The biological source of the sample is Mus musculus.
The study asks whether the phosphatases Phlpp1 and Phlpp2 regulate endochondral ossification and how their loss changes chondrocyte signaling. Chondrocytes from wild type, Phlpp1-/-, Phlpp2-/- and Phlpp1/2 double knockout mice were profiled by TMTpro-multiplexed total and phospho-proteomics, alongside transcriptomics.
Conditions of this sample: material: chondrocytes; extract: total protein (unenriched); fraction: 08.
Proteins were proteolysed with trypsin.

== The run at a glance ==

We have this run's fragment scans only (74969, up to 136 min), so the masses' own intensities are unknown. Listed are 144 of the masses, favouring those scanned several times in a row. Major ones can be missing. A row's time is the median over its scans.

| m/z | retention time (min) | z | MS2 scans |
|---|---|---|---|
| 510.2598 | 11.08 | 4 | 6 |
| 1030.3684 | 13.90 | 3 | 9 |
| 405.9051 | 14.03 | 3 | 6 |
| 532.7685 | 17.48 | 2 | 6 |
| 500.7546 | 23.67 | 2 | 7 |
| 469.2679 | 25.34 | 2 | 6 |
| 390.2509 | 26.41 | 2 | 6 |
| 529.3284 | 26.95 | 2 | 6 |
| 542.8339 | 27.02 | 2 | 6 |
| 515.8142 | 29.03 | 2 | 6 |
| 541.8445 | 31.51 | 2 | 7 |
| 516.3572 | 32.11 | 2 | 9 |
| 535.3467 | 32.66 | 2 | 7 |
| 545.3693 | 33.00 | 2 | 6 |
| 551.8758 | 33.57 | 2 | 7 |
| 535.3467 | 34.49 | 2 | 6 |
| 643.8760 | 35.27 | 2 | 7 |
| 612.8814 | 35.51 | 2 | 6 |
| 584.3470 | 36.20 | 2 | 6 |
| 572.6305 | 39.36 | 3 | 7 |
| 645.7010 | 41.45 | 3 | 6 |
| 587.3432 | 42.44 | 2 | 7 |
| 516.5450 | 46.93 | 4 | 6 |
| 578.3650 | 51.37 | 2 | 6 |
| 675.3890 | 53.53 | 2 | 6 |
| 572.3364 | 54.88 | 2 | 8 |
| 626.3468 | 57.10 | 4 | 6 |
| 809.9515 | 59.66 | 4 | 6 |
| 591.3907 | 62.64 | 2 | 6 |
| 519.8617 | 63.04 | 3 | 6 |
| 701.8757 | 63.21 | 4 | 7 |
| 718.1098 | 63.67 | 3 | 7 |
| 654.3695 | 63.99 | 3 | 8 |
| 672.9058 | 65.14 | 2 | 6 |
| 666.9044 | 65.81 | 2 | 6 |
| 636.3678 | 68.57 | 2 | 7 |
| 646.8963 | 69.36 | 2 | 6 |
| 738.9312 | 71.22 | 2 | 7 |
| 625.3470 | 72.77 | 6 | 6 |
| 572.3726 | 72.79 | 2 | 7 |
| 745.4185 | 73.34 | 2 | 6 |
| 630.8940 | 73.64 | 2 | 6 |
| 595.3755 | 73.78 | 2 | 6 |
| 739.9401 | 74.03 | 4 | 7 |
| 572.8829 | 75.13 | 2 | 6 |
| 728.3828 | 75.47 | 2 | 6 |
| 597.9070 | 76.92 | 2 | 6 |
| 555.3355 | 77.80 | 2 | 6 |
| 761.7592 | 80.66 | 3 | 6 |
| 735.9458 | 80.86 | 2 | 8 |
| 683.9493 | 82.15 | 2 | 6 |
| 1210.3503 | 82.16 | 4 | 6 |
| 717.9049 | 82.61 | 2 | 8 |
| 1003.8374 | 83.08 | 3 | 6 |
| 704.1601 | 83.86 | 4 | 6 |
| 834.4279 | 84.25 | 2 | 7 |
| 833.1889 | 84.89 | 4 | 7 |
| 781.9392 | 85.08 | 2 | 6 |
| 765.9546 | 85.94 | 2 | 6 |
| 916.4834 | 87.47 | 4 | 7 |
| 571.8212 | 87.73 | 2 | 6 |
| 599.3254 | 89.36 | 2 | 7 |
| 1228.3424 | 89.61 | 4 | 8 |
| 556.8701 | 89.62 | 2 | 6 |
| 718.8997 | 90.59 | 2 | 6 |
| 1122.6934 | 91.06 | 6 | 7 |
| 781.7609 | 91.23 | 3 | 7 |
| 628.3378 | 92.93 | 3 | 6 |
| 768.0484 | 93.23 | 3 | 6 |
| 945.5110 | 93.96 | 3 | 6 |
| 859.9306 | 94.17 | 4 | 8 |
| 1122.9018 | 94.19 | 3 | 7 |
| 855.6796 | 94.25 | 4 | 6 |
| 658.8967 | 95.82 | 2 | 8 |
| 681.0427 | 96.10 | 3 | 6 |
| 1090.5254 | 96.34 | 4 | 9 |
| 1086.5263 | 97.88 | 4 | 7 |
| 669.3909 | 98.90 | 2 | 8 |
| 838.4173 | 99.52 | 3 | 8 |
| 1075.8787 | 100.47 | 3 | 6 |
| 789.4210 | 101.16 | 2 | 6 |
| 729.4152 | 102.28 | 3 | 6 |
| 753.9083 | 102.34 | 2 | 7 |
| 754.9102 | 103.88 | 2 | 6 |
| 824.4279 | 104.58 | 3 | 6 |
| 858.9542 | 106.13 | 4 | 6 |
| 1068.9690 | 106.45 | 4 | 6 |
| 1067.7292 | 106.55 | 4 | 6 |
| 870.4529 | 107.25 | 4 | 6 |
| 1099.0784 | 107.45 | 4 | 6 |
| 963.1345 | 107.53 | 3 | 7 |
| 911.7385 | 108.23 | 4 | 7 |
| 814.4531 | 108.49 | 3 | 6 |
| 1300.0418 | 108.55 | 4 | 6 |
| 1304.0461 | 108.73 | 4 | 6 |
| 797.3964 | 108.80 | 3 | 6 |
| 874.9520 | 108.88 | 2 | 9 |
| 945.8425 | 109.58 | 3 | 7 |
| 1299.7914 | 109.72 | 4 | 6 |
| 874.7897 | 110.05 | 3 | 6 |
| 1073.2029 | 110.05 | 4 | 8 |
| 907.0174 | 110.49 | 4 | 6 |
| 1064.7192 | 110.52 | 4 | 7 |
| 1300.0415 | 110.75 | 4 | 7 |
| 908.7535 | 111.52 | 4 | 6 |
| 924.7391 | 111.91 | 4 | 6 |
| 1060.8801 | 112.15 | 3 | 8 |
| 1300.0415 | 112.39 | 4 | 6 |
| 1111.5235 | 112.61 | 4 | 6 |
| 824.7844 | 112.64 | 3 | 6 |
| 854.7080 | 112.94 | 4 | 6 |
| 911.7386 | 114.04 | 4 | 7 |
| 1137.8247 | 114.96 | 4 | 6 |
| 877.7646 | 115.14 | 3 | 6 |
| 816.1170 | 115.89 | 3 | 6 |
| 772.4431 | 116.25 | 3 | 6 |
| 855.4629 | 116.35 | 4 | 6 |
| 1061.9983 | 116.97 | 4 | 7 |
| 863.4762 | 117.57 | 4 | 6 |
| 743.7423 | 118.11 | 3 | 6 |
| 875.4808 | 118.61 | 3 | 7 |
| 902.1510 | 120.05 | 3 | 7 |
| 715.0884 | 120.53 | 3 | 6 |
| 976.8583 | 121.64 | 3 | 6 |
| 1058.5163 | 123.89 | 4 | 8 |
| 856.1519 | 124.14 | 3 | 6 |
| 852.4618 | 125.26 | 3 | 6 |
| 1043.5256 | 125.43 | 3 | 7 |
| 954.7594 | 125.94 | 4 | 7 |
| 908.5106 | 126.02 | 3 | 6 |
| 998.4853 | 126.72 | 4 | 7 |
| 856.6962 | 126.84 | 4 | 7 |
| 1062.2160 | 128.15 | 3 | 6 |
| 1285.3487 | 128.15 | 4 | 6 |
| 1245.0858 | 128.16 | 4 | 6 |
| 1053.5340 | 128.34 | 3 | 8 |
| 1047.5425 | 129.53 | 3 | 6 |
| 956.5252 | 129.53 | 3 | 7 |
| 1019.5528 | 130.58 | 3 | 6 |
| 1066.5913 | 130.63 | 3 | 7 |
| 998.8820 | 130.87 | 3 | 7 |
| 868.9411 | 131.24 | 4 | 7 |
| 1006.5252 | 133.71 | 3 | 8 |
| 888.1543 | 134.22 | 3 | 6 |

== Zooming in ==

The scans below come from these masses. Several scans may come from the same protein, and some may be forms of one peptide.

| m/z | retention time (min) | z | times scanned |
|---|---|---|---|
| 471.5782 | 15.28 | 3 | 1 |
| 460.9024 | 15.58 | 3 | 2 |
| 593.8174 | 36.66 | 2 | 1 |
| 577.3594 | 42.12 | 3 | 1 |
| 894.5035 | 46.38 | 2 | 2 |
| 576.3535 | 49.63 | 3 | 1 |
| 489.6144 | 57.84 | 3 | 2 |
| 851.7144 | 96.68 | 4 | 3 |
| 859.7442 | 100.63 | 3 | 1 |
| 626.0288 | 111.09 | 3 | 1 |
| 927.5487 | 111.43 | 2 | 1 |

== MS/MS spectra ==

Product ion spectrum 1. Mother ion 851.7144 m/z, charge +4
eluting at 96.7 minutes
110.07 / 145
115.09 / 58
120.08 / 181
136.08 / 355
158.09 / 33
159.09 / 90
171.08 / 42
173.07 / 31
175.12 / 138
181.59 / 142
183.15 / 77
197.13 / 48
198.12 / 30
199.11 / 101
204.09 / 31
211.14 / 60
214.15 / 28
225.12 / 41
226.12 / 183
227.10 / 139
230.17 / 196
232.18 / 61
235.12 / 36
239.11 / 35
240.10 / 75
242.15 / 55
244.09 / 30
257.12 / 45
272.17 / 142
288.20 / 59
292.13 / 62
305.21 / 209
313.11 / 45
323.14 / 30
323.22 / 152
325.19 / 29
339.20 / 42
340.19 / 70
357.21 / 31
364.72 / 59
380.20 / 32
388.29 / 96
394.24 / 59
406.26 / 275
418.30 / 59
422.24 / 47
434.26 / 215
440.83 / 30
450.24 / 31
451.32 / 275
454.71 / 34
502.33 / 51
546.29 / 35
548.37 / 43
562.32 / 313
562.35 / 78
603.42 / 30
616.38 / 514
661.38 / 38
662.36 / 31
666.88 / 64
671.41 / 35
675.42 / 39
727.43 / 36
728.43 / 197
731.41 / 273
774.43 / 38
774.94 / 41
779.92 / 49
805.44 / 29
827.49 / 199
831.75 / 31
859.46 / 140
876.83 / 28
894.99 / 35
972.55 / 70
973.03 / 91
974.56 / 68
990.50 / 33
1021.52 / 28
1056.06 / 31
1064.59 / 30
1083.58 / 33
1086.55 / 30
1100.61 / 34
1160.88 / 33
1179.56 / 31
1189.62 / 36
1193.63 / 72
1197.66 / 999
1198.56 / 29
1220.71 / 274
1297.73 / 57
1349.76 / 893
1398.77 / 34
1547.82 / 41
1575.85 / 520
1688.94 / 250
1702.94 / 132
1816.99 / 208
Assignments:
  1197.66 y10
  1349.76 b6
  1575.85 b8
  616.38 y5
  136.08 immonium Y
  562.32 b2
  406.26 a1
  1220.71 b5
  731.41 y6
  1688.94 b9
  434.26 b1
  305.21 cleaved tag
  1816.99 b10
  226.12 int(QP)
  859.46 y7
  227.10 int(PE)
  175.12 y1
  199.11 int(PE-CO)
  973.03 b11(2+)
  562.35 int(EK(tmtpro))
  340.19 int(PEL)
  972.55 y8
  292.13 int(QY)
  288.20 y2
  242.15 int(LQ)
  502.33 y4
  197.13 int(VP)
  257.12 int(QQ)
  339.20 int(PQL)
  1100.61 y9
  158.09 y1-NH3
  1083.58 y9-NH3
  244.09 int(QN(deam))
  198.12 int(QP-CO)
  325.19 int(VPQ)
  214.15 int(LQ-CO)
Top candidate: (tmtpro)-EQPEK(tmtpro)EPELQQYVPQLQN(deam)NTILR - high, 98%
Protein: Eukaryotic translation initiation factor 3 subunit A (Eif3a, P23116)

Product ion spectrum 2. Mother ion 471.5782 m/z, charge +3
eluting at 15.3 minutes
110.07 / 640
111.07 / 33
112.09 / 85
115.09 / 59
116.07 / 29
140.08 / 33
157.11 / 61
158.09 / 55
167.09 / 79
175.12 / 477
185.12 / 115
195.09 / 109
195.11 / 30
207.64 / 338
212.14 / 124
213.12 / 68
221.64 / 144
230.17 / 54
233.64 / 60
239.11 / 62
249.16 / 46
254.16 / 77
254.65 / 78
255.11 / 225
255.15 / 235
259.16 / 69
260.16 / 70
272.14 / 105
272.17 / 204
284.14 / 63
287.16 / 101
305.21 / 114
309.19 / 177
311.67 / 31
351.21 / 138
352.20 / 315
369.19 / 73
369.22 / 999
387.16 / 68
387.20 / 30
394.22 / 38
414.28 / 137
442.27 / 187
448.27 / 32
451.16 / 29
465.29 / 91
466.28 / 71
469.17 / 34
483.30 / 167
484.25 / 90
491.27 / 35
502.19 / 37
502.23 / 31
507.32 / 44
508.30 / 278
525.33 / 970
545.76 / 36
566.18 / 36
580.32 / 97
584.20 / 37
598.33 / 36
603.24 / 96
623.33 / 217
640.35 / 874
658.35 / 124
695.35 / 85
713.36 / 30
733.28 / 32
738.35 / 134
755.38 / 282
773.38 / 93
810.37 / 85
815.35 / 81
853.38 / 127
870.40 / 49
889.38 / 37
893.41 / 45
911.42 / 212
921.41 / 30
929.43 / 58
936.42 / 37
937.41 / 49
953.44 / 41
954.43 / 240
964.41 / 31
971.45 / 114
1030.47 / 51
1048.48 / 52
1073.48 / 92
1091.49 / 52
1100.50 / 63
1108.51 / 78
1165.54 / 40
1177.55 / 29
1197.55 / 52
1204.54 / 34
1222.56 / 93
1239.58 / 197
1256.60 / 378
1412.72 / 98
Assignments:
  369.22 y3
  525.33 y4
  640.35 y5
  110.07 immonium H
  175.12 y1
  352.20 y3-NH3
  755.38 y6
  508.30 y4-NH3
  954.43 y8-NH3
  255.15 y2-NH3
  623.33 y5-NH3
  272.17 y2
  442.27 b1
  221.64 b1(2+)
  351.21 y3-H2O
  414.28 a1
  738.35 y6-NH3
  853.38 y7-NH3
  658.35 b3
  185.12 y3(2+)
  971.45 y8
  305.21 cleaved tag
  272.14 int(DR)
  1412.72 parent
  773.38 b4
  112.09 immonium R-NH3
  254.65 y4-NH3(2+)
  254.16 y2-H2O
  369.19 y6-H2O(2+)
  387.16 int(DDR)
  157.11 y1-H2O
  158.09 y1-NH3
  870.40 y7
  507.32 y4-H2O
  953.44 y8-H2O
  502.19 int(DDDR)
  311.67 y5-H2O(2+)
  195.11 int(PP)
Top candidate: (tmtpro)-HTDDDRPPR - high, 99%
Protein: Eukaryotic translation initiation factor 3 subunit A (Eif3a, P23116)

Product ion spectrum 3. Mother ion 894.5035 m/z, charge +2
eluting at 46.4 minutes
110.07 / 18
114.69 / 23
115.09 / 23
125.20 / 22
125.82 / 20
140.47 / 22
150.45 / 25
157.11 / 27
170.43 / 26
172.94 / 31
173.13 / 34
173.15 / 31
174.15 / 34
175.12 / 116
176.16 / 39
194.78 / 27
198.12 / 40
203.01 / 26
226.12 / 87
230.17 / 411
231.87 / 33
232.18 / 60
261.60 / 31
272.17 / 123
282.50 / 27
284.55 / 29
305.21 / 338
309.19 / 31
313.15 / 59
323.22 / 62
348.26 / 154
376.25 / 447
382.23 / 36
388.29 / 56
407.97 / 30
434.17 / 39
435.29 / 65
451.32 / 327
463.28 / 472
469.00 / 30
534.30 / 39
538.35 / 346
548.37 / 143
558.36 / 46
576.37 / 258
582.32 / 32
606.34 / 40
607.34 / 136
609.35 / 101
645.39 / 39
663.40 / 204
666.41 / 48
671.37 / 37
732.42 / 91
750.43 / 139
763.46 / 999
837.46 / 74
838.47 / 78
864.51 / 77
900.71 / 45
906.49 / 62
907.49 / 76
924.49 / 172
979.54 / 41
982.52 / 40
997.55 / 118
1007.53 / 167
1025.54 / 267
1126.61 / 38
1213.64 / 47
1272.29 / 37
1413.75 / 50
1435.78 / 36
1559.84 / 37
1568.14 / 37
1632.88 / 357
Assignments:
  763.46 y4
  463.28 b2
  376.25 b1
  538.35 y2
  305.21 cleaved tag
  451.32 y1
  1025.54 b8
  576.37 b3
  663.40 b4
  924.49 b7
  1007.53 b8-H2O
  348.26 a1
  548.37 a3
  750.43 b5
  997.55 a8
  732.42 b5-H2O
  226.12 int(PQ)
  838.47 b6+i
  864.51 y5
  837.46 b6
  435.29 a2
  906.49 b7-H2O
  313.15 int(PQS)
  666.41 y3
  558.36 b3-H2O
  198.12 int(PQ-CO)
  645.39 b4-H2O
Top candidate: (tmtpro)-ASLSSSSTPQSK(tmtpro) - high, 99%
Protein: Disabled homolog 2 (Dab2, P98078)

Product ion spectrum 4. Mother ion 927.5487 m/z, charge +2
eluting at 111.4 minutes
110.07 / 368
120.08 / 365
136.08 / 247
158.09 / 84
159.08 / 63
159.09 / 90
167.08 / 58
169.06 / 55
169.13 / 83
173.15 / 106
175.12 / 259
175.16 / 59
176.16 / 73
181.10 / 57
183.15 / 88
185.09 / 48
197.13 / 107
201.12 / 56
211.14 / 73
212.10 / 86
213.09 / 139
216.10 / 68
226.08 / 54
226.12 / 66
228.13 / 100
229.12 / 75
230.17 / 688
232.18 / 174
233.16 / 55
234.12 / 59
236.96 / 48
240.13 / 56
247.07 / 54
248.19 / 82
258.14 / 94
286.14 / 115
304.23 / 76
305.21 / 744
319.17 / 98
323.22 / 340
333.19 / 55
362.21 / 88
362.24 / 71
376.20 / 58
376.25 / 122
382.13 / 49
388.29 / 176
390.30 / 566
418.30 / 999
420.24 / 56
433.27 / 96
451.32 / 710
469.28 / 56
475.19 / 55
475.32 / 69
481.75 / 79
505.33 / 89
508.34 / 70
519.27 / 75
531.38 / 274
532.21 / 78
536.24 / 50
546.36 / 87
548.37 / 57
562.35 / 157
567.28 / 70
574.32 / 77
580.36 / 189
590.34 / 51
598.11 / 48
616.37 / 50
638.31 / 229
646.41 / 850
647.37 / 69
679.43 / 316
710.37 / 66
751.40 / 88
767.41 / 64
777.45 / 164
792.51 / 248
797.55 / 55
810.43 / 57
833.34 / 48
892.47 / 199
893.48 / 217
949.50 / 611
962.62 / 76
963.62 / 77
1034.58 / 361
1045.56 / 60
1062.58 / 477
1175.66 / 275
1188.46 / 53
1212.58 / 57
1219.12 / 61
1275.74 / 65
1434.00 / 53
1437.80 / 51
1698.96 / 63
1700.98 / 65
Assignments:
  418.30 b1
  646.41 b3
  305.21 cleaved tag
  451.32 y1
  949.50 b6
  390.30 a1
  1062.58 b7
  1034.58 a7
  679.43 y3
  1175.66 b8
  531.38 b2
  792.51 y4
  893.48 b5+i
  892.47 b5
  580.36 y2
  777.45 b4
  562.35 y2-H2O
  286.14 int(DGI)
  963.62 y6+i
  962.62 y6
  475.19 int(LDMD)
Top candidate: (tmtpro)-LLDMDGIIVEK(tmtpro) - high, 99%
Protein: Eukaryotic translation initiation factor 3 subunit A (Eif3a, P23116)

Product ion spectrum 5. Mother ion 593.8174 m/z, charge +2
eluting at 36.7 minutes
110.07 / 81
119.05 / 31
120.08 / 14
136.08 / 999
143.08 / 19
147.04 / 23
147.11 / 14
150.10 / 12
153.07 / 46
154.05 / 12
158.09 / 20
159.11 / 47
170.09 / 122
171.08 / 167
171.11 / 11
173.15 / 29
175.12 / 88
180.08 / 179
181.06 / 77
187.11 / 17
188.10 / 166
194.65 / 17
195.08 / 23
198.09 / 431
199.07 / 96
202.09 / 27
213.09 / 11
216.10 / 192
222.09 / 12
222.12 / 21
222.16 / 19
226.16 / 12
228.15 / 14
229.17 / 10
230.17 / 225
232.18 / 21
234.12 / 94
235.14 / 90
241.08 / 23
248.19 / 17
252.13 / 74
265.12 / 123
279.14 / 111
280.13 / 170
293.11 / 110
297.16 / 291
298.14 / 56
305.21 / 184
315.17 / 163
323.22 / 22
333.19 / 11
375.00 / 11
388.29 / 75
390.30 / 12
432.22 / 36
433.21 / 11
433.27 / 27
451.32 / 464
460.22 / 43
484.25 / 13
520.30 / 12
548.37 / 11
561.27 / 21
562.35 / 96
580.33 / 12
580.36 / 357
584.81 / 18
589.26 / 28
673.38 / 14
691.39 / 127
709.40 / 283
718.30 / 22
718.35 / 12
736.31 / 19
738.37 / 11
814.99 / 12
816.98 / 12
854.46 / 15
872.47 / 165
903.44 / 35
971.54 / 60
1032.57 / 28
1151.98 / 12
Assignments:
  136.08 immonium Y
  451.32 y1
  198.09 b2-H2O
  580.36 y2
  297.16 b3-H2O
  709.40 y3
  216.10 b2
  305.21 cleaved tag
  188.10 a2
  872.47 y4
  315.17 b3
  691.39 y3-H2O
  265.12 int(YE-CO)
  293.11 int(YE)
  199.07 b2-NH3
  562.35 y2-H2O
  971.54 y5
  298.14 b3-NH3
  159.11 int(SV-CO)
  460.22 b4-H2O
  589.26 b5-H2O
  718.30 b6-H2O
  736.31 b6
  584.81 parent-H2O(2+)
  187.11 int(SV)
  854.46 y4-H2O
Top candidate: QSVYEEK(tmtpro) - high, 99%
Protein: Eukaryotic translation initiation factor 3 subunit A (Eif3a, P23116)

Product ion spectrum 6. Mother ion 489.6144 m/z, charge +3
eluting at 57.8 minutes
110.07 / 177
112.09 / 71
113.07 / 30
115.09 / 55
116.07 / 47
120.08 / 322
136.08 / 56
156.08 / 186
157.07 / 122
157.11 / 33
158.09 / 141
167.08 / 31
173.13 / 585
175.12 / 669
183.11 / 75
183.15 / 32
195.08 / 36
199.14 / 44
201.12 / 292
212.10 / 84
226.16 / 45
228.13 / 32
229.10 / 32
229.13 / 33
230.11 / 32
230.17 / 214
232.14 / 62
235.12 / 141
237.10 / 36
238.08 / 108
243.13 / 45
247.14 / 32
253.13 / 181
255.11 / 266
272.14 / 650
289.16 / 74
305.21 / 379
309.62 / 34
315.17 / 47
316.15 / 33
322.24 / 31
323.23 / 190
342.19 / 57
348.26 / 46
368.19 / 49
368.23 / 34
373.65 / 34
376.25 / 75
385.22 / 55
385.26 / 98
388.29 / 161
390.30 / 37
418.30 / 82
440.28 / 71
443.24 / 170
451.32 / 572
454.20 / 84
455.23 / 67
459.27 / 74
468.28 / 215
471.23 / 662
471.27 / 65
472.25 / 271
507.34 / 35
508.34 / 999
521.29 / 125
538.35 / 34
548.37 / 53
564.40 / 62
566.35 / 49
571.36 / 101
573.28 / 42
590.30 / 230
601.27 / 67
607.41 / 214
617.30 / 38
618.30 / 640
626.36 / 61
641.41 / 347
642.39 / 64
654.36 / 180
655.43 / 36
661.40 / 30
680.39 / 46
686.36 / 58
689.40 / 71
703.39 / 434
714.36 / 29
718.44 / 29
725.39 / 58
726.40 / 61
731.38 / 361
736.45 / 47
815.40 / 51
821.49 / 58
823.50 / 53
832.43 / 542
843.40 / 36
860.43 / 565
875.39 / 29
Assignments:
  508.34 y2
  471.23 b4
  618.30 b5
  451.32 y1
  860.43 b7
  832.43 a7
  703.39 a6
  305.21 cleaved tag
  731.38 b6
  120.08 immonium F
  590.30 a5
  607.41 y3
  443.24 a4
  454.20 b4-NH3
  112.09 immonium R-NH3
  601.27 b5-NH3
  342.19 b3
  736.45 y4
  226.16 y1(2+)
  843.40 b7-NH3
  714.36 b6-NH3
  718.44 y4-H2O
Top candidate: RANEFLEVGK(tmtpro) - high, 99%
Protein: Eukaryotic translation initiation factor 3 subunit A (Eif3a, P23116)

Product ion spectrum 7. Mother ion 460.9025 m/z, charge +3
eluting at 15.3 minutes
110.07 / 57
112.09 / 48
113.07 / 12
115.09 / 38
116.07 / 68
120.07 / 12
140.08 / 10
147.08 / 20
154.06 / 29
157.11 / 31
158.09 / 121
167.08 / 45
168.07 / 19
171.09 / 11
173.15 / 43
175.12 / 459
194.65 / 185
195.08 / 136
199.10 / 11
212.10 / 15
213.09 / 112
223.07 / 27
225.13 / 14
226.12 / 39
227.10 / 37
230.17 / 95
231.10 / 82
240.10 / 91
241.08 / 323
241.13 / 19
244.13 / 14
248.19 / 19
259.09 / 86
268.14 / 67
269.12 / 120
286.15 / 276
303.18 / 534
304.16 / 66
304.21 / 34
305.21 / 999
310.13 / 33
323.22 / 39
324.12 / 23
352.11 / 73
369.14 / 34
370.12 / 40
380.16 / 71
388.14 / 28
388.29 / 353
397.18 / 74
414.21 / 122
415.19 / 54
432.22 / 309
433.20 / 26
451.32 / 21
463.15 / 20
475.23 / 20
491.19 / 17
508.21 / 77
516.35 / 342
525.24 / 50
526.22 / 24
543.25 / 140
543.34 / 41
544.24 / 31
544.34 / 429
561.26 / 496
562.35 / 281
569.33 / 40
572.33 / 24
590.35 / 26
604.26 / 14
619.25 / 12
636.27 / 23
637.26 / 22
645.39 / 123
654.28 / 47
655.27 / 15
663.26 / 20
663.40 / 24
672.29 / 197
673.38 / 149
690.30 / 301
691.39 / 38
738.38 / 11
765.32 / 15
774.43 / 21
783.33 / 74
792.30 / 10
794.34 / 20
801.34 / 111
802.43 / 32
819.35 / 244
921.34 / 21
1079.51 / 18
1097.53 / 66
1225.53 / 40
Assignments:
  305.21 cleaved tag
  303.18 y2
  561.26 y4
  175.12 y1
  544.34 b2-H2O
  241.08 int(EE-H2O)
  432.22 y3
  690.30 y5
  562.35 b2
  286.15 y2-NH3
  819.35 y6
  672.29 y5-H2O
  673.38 b3-H2O
  543.25 y4-H2O
  414.21 y3-H2O
  158.09 y1-NH3
  801.34 y6-H2O
  259.09 int(EE)
  231.10 int(EE-CO)
  415.19 y3-NH3
  112.09 immonium R-NH3
  370.12 int(EEE-H2O)
  691.39 b3
  802.43 b4-H2O
  157.11 y1-H2O
  544.24 y4-NH3
  388.14 int(EEE)
  663.40 a3
Top candidate: EK(tmtpro)EEEEQR - high, 99%
Protein: Eukaryotic translation initiation factor 3 subunit A (Eif3a, P23116)

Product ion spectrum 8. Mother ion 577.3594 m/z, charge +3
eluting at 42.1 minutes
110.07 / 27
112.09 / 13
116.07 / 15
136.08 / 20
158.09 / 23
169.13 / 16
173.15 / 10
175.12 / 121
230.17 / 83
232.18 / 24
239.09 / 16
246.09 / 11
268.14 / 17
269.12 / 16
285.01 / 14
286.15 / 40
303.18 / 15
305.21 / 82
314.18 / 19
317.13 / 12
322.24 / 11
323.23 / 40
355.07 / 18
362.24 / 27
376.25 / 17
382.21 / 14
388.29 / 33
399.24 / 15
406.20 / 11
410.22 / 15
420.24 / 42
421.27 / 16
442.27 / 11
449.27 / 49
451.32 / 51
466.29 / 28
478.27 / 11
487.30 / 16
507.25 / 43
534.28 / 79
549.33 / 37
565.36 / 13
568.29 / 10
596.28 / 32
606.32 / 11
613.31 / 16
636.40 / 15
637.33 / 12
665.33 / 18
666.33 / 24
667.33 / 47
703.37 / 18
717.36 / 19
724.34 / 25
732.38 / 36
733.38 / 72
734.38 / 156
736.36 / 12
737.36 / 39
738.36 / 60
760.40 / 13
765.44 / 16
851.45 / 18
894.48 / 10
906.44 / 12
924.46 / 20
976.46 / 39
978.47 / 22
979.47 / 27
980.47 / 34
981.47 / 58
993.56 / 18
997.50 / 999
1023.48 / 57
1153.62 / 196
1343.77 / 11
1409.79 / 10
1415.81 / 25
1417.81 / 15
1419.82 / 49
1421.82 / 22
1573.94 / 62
Assignments:
  305.21 cleaved tag
  451.32 y1
  993.56 y6
  765.44 y4
  636.40 y3
  565.36 y2
  894.48 y5
Top candidate: (tmtpro)-K(tmtpro)VEEANK(tmtpro) - fairly high, 90%
Protein: Disabled homolog 2 (Dab2, P98078)
Apparently also in the isolation window: (tmtpro)-DNMALQR [z=2] - y1 175.12, y2 303.18, y4 487.30, b2 534.28, b3 665.33, y6 732.38, b4 736.36

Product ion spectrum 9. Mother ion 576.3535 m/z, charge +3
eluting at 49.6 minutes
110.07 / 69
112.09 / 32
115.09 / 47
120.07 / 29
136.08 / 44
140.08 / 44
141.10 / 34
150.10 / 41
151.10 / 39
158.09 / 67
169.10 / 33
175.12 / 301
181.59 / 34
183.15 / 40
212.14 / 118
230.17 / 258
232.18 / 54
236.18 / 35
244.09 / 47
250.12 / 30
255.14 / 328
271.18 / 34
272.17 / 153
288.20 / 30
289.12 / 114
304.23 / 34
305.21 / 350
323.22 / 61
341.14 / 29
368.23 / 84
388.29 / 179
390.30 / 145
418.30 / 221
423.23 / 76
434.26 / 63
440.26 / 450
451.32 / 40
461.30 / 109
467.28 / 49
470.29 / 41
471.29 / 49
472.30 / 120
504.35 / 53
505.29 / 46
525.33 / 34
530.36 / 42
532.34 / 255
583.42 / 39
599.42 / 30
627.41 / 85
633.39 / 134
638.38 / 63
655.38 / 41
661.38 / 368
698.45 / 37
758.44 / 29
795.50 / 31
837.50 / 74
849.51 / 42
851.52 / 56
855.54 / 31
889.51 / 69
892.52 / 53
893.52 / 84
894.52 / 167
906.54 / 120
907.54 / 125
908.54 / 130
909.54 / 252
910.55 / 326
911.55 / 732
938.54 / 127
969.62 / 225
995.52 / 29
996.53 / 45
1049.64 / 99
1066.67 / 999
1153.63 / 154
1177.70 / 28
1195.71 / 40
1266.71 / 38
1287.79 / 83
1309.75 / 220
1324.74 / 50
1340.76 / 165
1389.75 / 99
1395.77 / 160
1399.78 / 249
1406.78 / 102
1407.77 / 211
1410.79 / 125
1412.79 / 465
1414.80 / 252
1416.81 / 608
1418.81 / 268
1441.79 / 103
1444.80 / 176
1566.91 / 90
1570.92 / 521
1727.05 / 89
Assignments:
  1066.67 y7
  440.26 y4
  661.38 b3
  305.21 cleaved tag
  255.14 y2-NH3
  175.12 y1
  532.34 b2
  969.62 y6
  418.30 b1
  1309.75 y9
  272.17 y2
  390.30 a1
  633.39 a3
  1049.64 y7-NH3
  1727.05 parent
  627.41 int(PPK(tmtpro))
  1287.79 b6
  423.23 y4-NH3
  158.09 y1-NH3
  504.35 a2
  655.38 y9(2+)
  1195.71 y8
  698.45 int(PK(tmtpro)PA)
  525.33 y7-NH3(2+)
  112.09 immonium R-NH3
  855.54 y5-NH3
  795.50 int(PPK(tmtpro)PA)
  341.14 int(NEP)
  758.44 b4
  1177.70 y8-H2O
Top candidate: (tmtpro)-INEPPK(tmtpro)PAPR - high, 99%
Protein: Disabled homolog 2 (Dab2, P98078)

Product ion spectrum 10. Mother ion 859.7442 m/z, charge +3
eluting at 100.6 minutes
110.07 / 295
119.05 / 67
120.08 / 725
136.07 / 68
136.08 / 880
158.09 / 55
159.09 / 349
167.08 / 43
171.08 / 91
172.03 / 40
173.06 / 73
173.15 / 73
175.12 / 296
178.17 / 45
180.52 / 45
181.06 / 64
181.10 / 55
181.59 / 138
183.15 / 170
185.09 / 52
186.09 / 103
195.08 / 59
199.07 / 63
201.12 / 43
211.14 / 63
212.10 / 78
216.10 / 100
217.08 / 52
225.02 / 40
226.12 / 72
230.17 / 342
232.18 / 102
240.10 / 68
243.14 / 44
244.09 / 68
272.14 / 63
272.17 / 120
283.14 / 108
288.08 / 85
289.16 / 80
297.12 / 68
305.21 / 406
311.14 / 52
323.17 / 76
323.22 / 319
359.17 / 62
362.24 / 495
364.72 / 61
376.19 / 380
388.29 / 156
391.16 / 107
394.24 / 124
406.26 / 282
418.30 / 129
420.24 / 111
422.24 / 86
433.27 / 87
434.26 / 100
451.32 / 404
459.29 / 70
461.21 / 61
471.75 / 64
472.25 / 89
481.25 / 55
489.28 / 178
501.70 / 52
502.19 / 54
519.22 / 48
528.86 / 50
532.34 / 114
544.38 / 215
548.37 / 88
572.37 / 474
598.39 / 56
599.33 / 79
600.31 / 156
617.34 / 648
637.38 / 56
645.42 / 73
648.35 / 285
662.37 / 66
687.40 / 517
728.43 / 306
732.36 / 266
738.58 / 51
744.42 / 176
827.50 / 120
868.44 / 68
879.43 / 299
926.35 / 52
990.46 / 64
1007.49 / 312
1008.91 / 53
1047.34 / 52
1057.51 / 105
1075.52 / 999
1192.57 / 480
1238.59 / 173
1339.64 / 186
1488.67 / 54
Assignments:
  1075.52 b8
  136.08 immonium Y
  120.08 immonium F
  617.34 y5
  687.40 b4
  362.24 b1
  1192.57 y10
  572.37 b3
  305.21 cleaved tag
  376.19 y3
  1007.49 y8
  879.43 y7
  175.12 y1
  732.36 y6
  544.38 a3
  1339.64 y11
  489.28 y4
  744.42 b5
  1238.59 b9
  183.15 int(PL-CO)
  600.31 y5-NH3
  283.14 int(YF-CO)
  391.16 int(QFD)
  1057.51 b8-H2O
  186.09 int(GQ)
  216.10 int(DQ-CO)
  472.25 y4-NH3
  288.08 int(N(deam)GD)
  289.16 y2
  599.33 y5-H2O
  173.06 int(N(deam)G)
  459.29 b2
  244.09 int(DQ)
  990.46 y8-NH3
  272.14 y2-NH3
  211.14 int(PL)
  199.07 int(DT-H2O)
  359.17 y3-NH3
  461.21 int(FGQQ)
  158.09 y1-NH3
  217.08 int(DT)
  311.14 int(YF)
  519.22 int(QQFD)
  201.12 int(LS)
Top candidate: (tmtpro)-GPLN(deam)GDTDYFGQQFDQLSNR - high, 99%
Protein: Disabled homolog 2 (Dab2, P98078)

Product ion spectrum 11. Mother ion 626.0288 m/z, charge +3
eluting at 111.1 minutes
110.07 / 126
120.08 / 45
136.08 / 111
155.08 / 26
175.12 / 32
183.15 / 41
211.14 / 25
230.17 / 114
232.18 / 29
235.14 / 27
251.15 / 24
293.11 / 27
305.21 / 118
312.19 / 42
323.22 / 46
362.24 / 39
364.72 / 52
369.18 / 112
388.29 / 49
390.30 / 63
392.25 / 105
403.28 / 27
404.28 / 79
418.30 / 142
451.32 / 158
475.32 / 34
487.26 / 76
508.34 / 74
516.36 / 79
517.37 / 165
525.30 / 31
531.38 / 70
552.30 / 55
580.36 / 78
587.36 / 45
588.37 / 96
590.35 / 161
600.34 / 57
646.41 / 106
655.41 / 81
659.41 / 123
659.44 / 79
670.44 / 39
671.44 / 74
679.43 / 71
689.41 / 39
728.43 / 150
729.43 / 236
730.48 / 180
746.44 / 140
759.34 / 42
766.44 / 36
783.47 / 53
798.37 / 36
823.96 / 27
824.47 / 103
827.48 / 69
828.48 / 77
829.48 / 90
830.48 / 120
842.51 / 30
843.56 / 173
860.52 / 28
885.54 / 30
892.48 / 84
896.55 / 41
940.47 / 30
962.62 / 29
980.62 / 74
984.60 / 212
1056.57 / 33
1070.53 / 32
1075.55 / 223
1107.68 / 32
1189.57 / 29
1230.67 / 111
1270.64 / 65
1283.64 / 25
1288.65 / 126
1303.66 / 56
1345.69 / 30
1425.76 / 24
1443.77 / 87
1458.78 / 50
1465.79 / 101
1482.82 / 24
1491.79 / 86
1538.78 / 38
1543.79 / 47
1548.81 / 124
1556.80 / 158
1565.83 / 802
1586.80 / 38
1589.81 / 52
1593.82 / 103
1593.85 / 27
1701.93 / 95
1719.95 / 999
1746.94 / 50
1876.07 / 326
Assignments:
  1876.07 parent
  451.32 y1
  418.30 b1
  305.21 cleaved tag
  1230.67 y8
  646.41 b3
  580.36 y2
  679.43 y3
  531.38 b2
  390.30 a1
  1458.78 y10
  1345.69 y9
  962.62 y6
  1425.76 b10
Top candidate: (tmtpro)-LLDMDGIIVEK(tmtpro), carrying a sodium ion in place of a proton (+21.982 Da) at an undetermined site - low, 40%; another sequence or form - low, 60%
Protein: Eukaryotic translation initiation factor 3 subunit A (Eif3a, P23116), if the peptide is right

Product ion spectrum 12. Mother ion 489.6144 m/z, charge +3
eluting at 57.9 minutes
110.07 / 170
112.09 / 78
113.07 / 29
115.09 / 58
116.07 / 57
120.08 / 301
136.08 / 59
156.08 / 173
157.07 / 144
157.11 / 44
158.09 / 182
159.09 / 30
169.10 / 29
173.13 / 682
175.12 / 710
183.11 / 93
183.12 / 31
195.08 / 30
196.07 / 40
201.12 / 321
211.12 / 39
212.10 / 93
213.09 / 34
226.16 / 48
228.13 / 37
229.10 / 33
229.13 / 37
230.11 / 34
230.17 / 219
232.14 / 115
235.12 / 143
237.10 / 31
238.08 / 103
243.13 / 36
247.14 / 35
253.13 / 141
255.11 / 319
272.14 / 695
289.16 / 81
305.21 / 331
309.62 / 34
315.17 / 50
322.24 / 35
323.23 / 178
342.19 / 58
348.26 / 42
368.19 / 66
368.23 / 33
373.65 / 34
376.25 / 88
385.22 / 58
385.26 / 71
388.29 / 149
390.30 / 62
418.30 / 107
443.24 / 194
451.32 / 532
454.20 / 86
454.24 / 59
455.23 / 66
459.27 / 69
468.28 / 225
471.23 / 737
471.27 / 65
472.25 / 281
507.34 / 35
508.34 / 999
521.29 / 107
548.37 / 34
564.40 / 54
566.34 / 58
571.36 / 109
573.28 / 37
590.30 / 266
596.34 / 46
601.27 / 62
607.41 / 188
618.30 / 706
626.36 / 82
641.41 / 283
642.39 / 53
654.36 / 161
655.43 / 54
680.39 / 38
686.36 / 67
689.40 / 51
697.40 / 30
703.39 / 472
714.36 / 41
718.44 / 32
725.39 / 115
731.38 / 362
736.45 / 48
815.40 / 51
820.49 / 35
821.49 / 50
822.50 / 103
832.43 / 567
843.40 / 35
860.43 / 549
The same precursor as scan 6 and at about the same time. The peaks in common include scan 6's b5, b6, b7, y1, y1(2+), y2, y3 and y4.
Assignments:
  508.34 y2
  471.23 b4
  618.30 b5
  832.43 a7
  860.43 b7
  451.32 y1
  703.39 a6
  731.38 b6
  305.21 cleaved tag
  120.08 immonium F
  590.30 a5
  443.24 a4
  607.41 y3
  454.20 b4-NH3
  112.09 immonium R-NH3
  601.27 b5-NH3
  342.19 b3
  736.45 y4
  226.16 y1(2+)
  714.36 b6-NH3
  211.12 b2-NH3
  843.40 b7-NH3
  718.44 y4-H2O
Top candidate: RANEFLEVGK(tmtpro) - high, 99%
Protein: Eukaryotic translation initiation factor 3 subunit A (Eif3a, P23116)

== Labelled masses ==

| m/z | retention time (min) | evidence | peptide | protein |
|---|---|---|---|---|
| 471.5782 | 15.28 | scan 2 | (tmtpro)-HTDDDRPPR | Eif3a |
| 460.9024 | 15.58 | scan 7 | EK(tmtpro)EEEEQR | Eif3a |
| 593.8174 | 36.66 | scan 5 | QSVYEEK(tmtpro) | Eif3a |
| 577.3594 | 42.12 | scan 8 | (tmtpro)-K(tmtpro)VEEANK(tmtpro) | Dab2 |
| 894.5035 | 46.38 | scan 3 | (tmtpro)-ASLSSSSTPQSK(tmtpro) | Dab2 |
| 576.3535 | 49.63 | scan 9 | (tmtpro)-INEPPK(tmtpro)PAPR | Dab2 |
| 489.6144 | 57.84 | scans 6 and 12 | RANEFLEVGK(tmtpro) | Eif3a |
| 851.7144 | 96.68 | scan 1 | (tmtpro)-EQPEK(tmtpro)EPELQQYVPQLQN(deam)NTILR | Eif3a |
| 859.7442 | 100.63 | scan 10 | (tmtpro)-GPLN(deam)GDTDYFGQQFDQLSNR | Dab2 |
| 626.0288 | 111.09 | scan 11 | (tmtpro)-LLDMDGIIVEK(tmtpro) + a sodium ion in place of a proton (+21.982 Da) (site open) (only a guess) | Eif3a, if the peptide is right |
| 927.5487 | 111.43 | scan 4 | (tmtpro)-LLDMDGIIVEK(tmtpro) | Eif3a |

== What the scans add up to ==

- Scans 1, 2, 4, 5, 6, 7 and 12: 6 peptides of Eukaryotic translation initiation factor 3 subunit A (Eif3a, P23116). These scans cover residues 14-23, 341-351, 416-438, 769-775, 809-816 and 1011-1019 of its 1344 residues. Scan 11 may belong here too.
- Scans 3, 8, 9 and 10: 4 peptides of Disabled homolog 2 (Dab2, P98078). These scans cover residues 181-187, 322-353 and 709-718 of its 766 residues.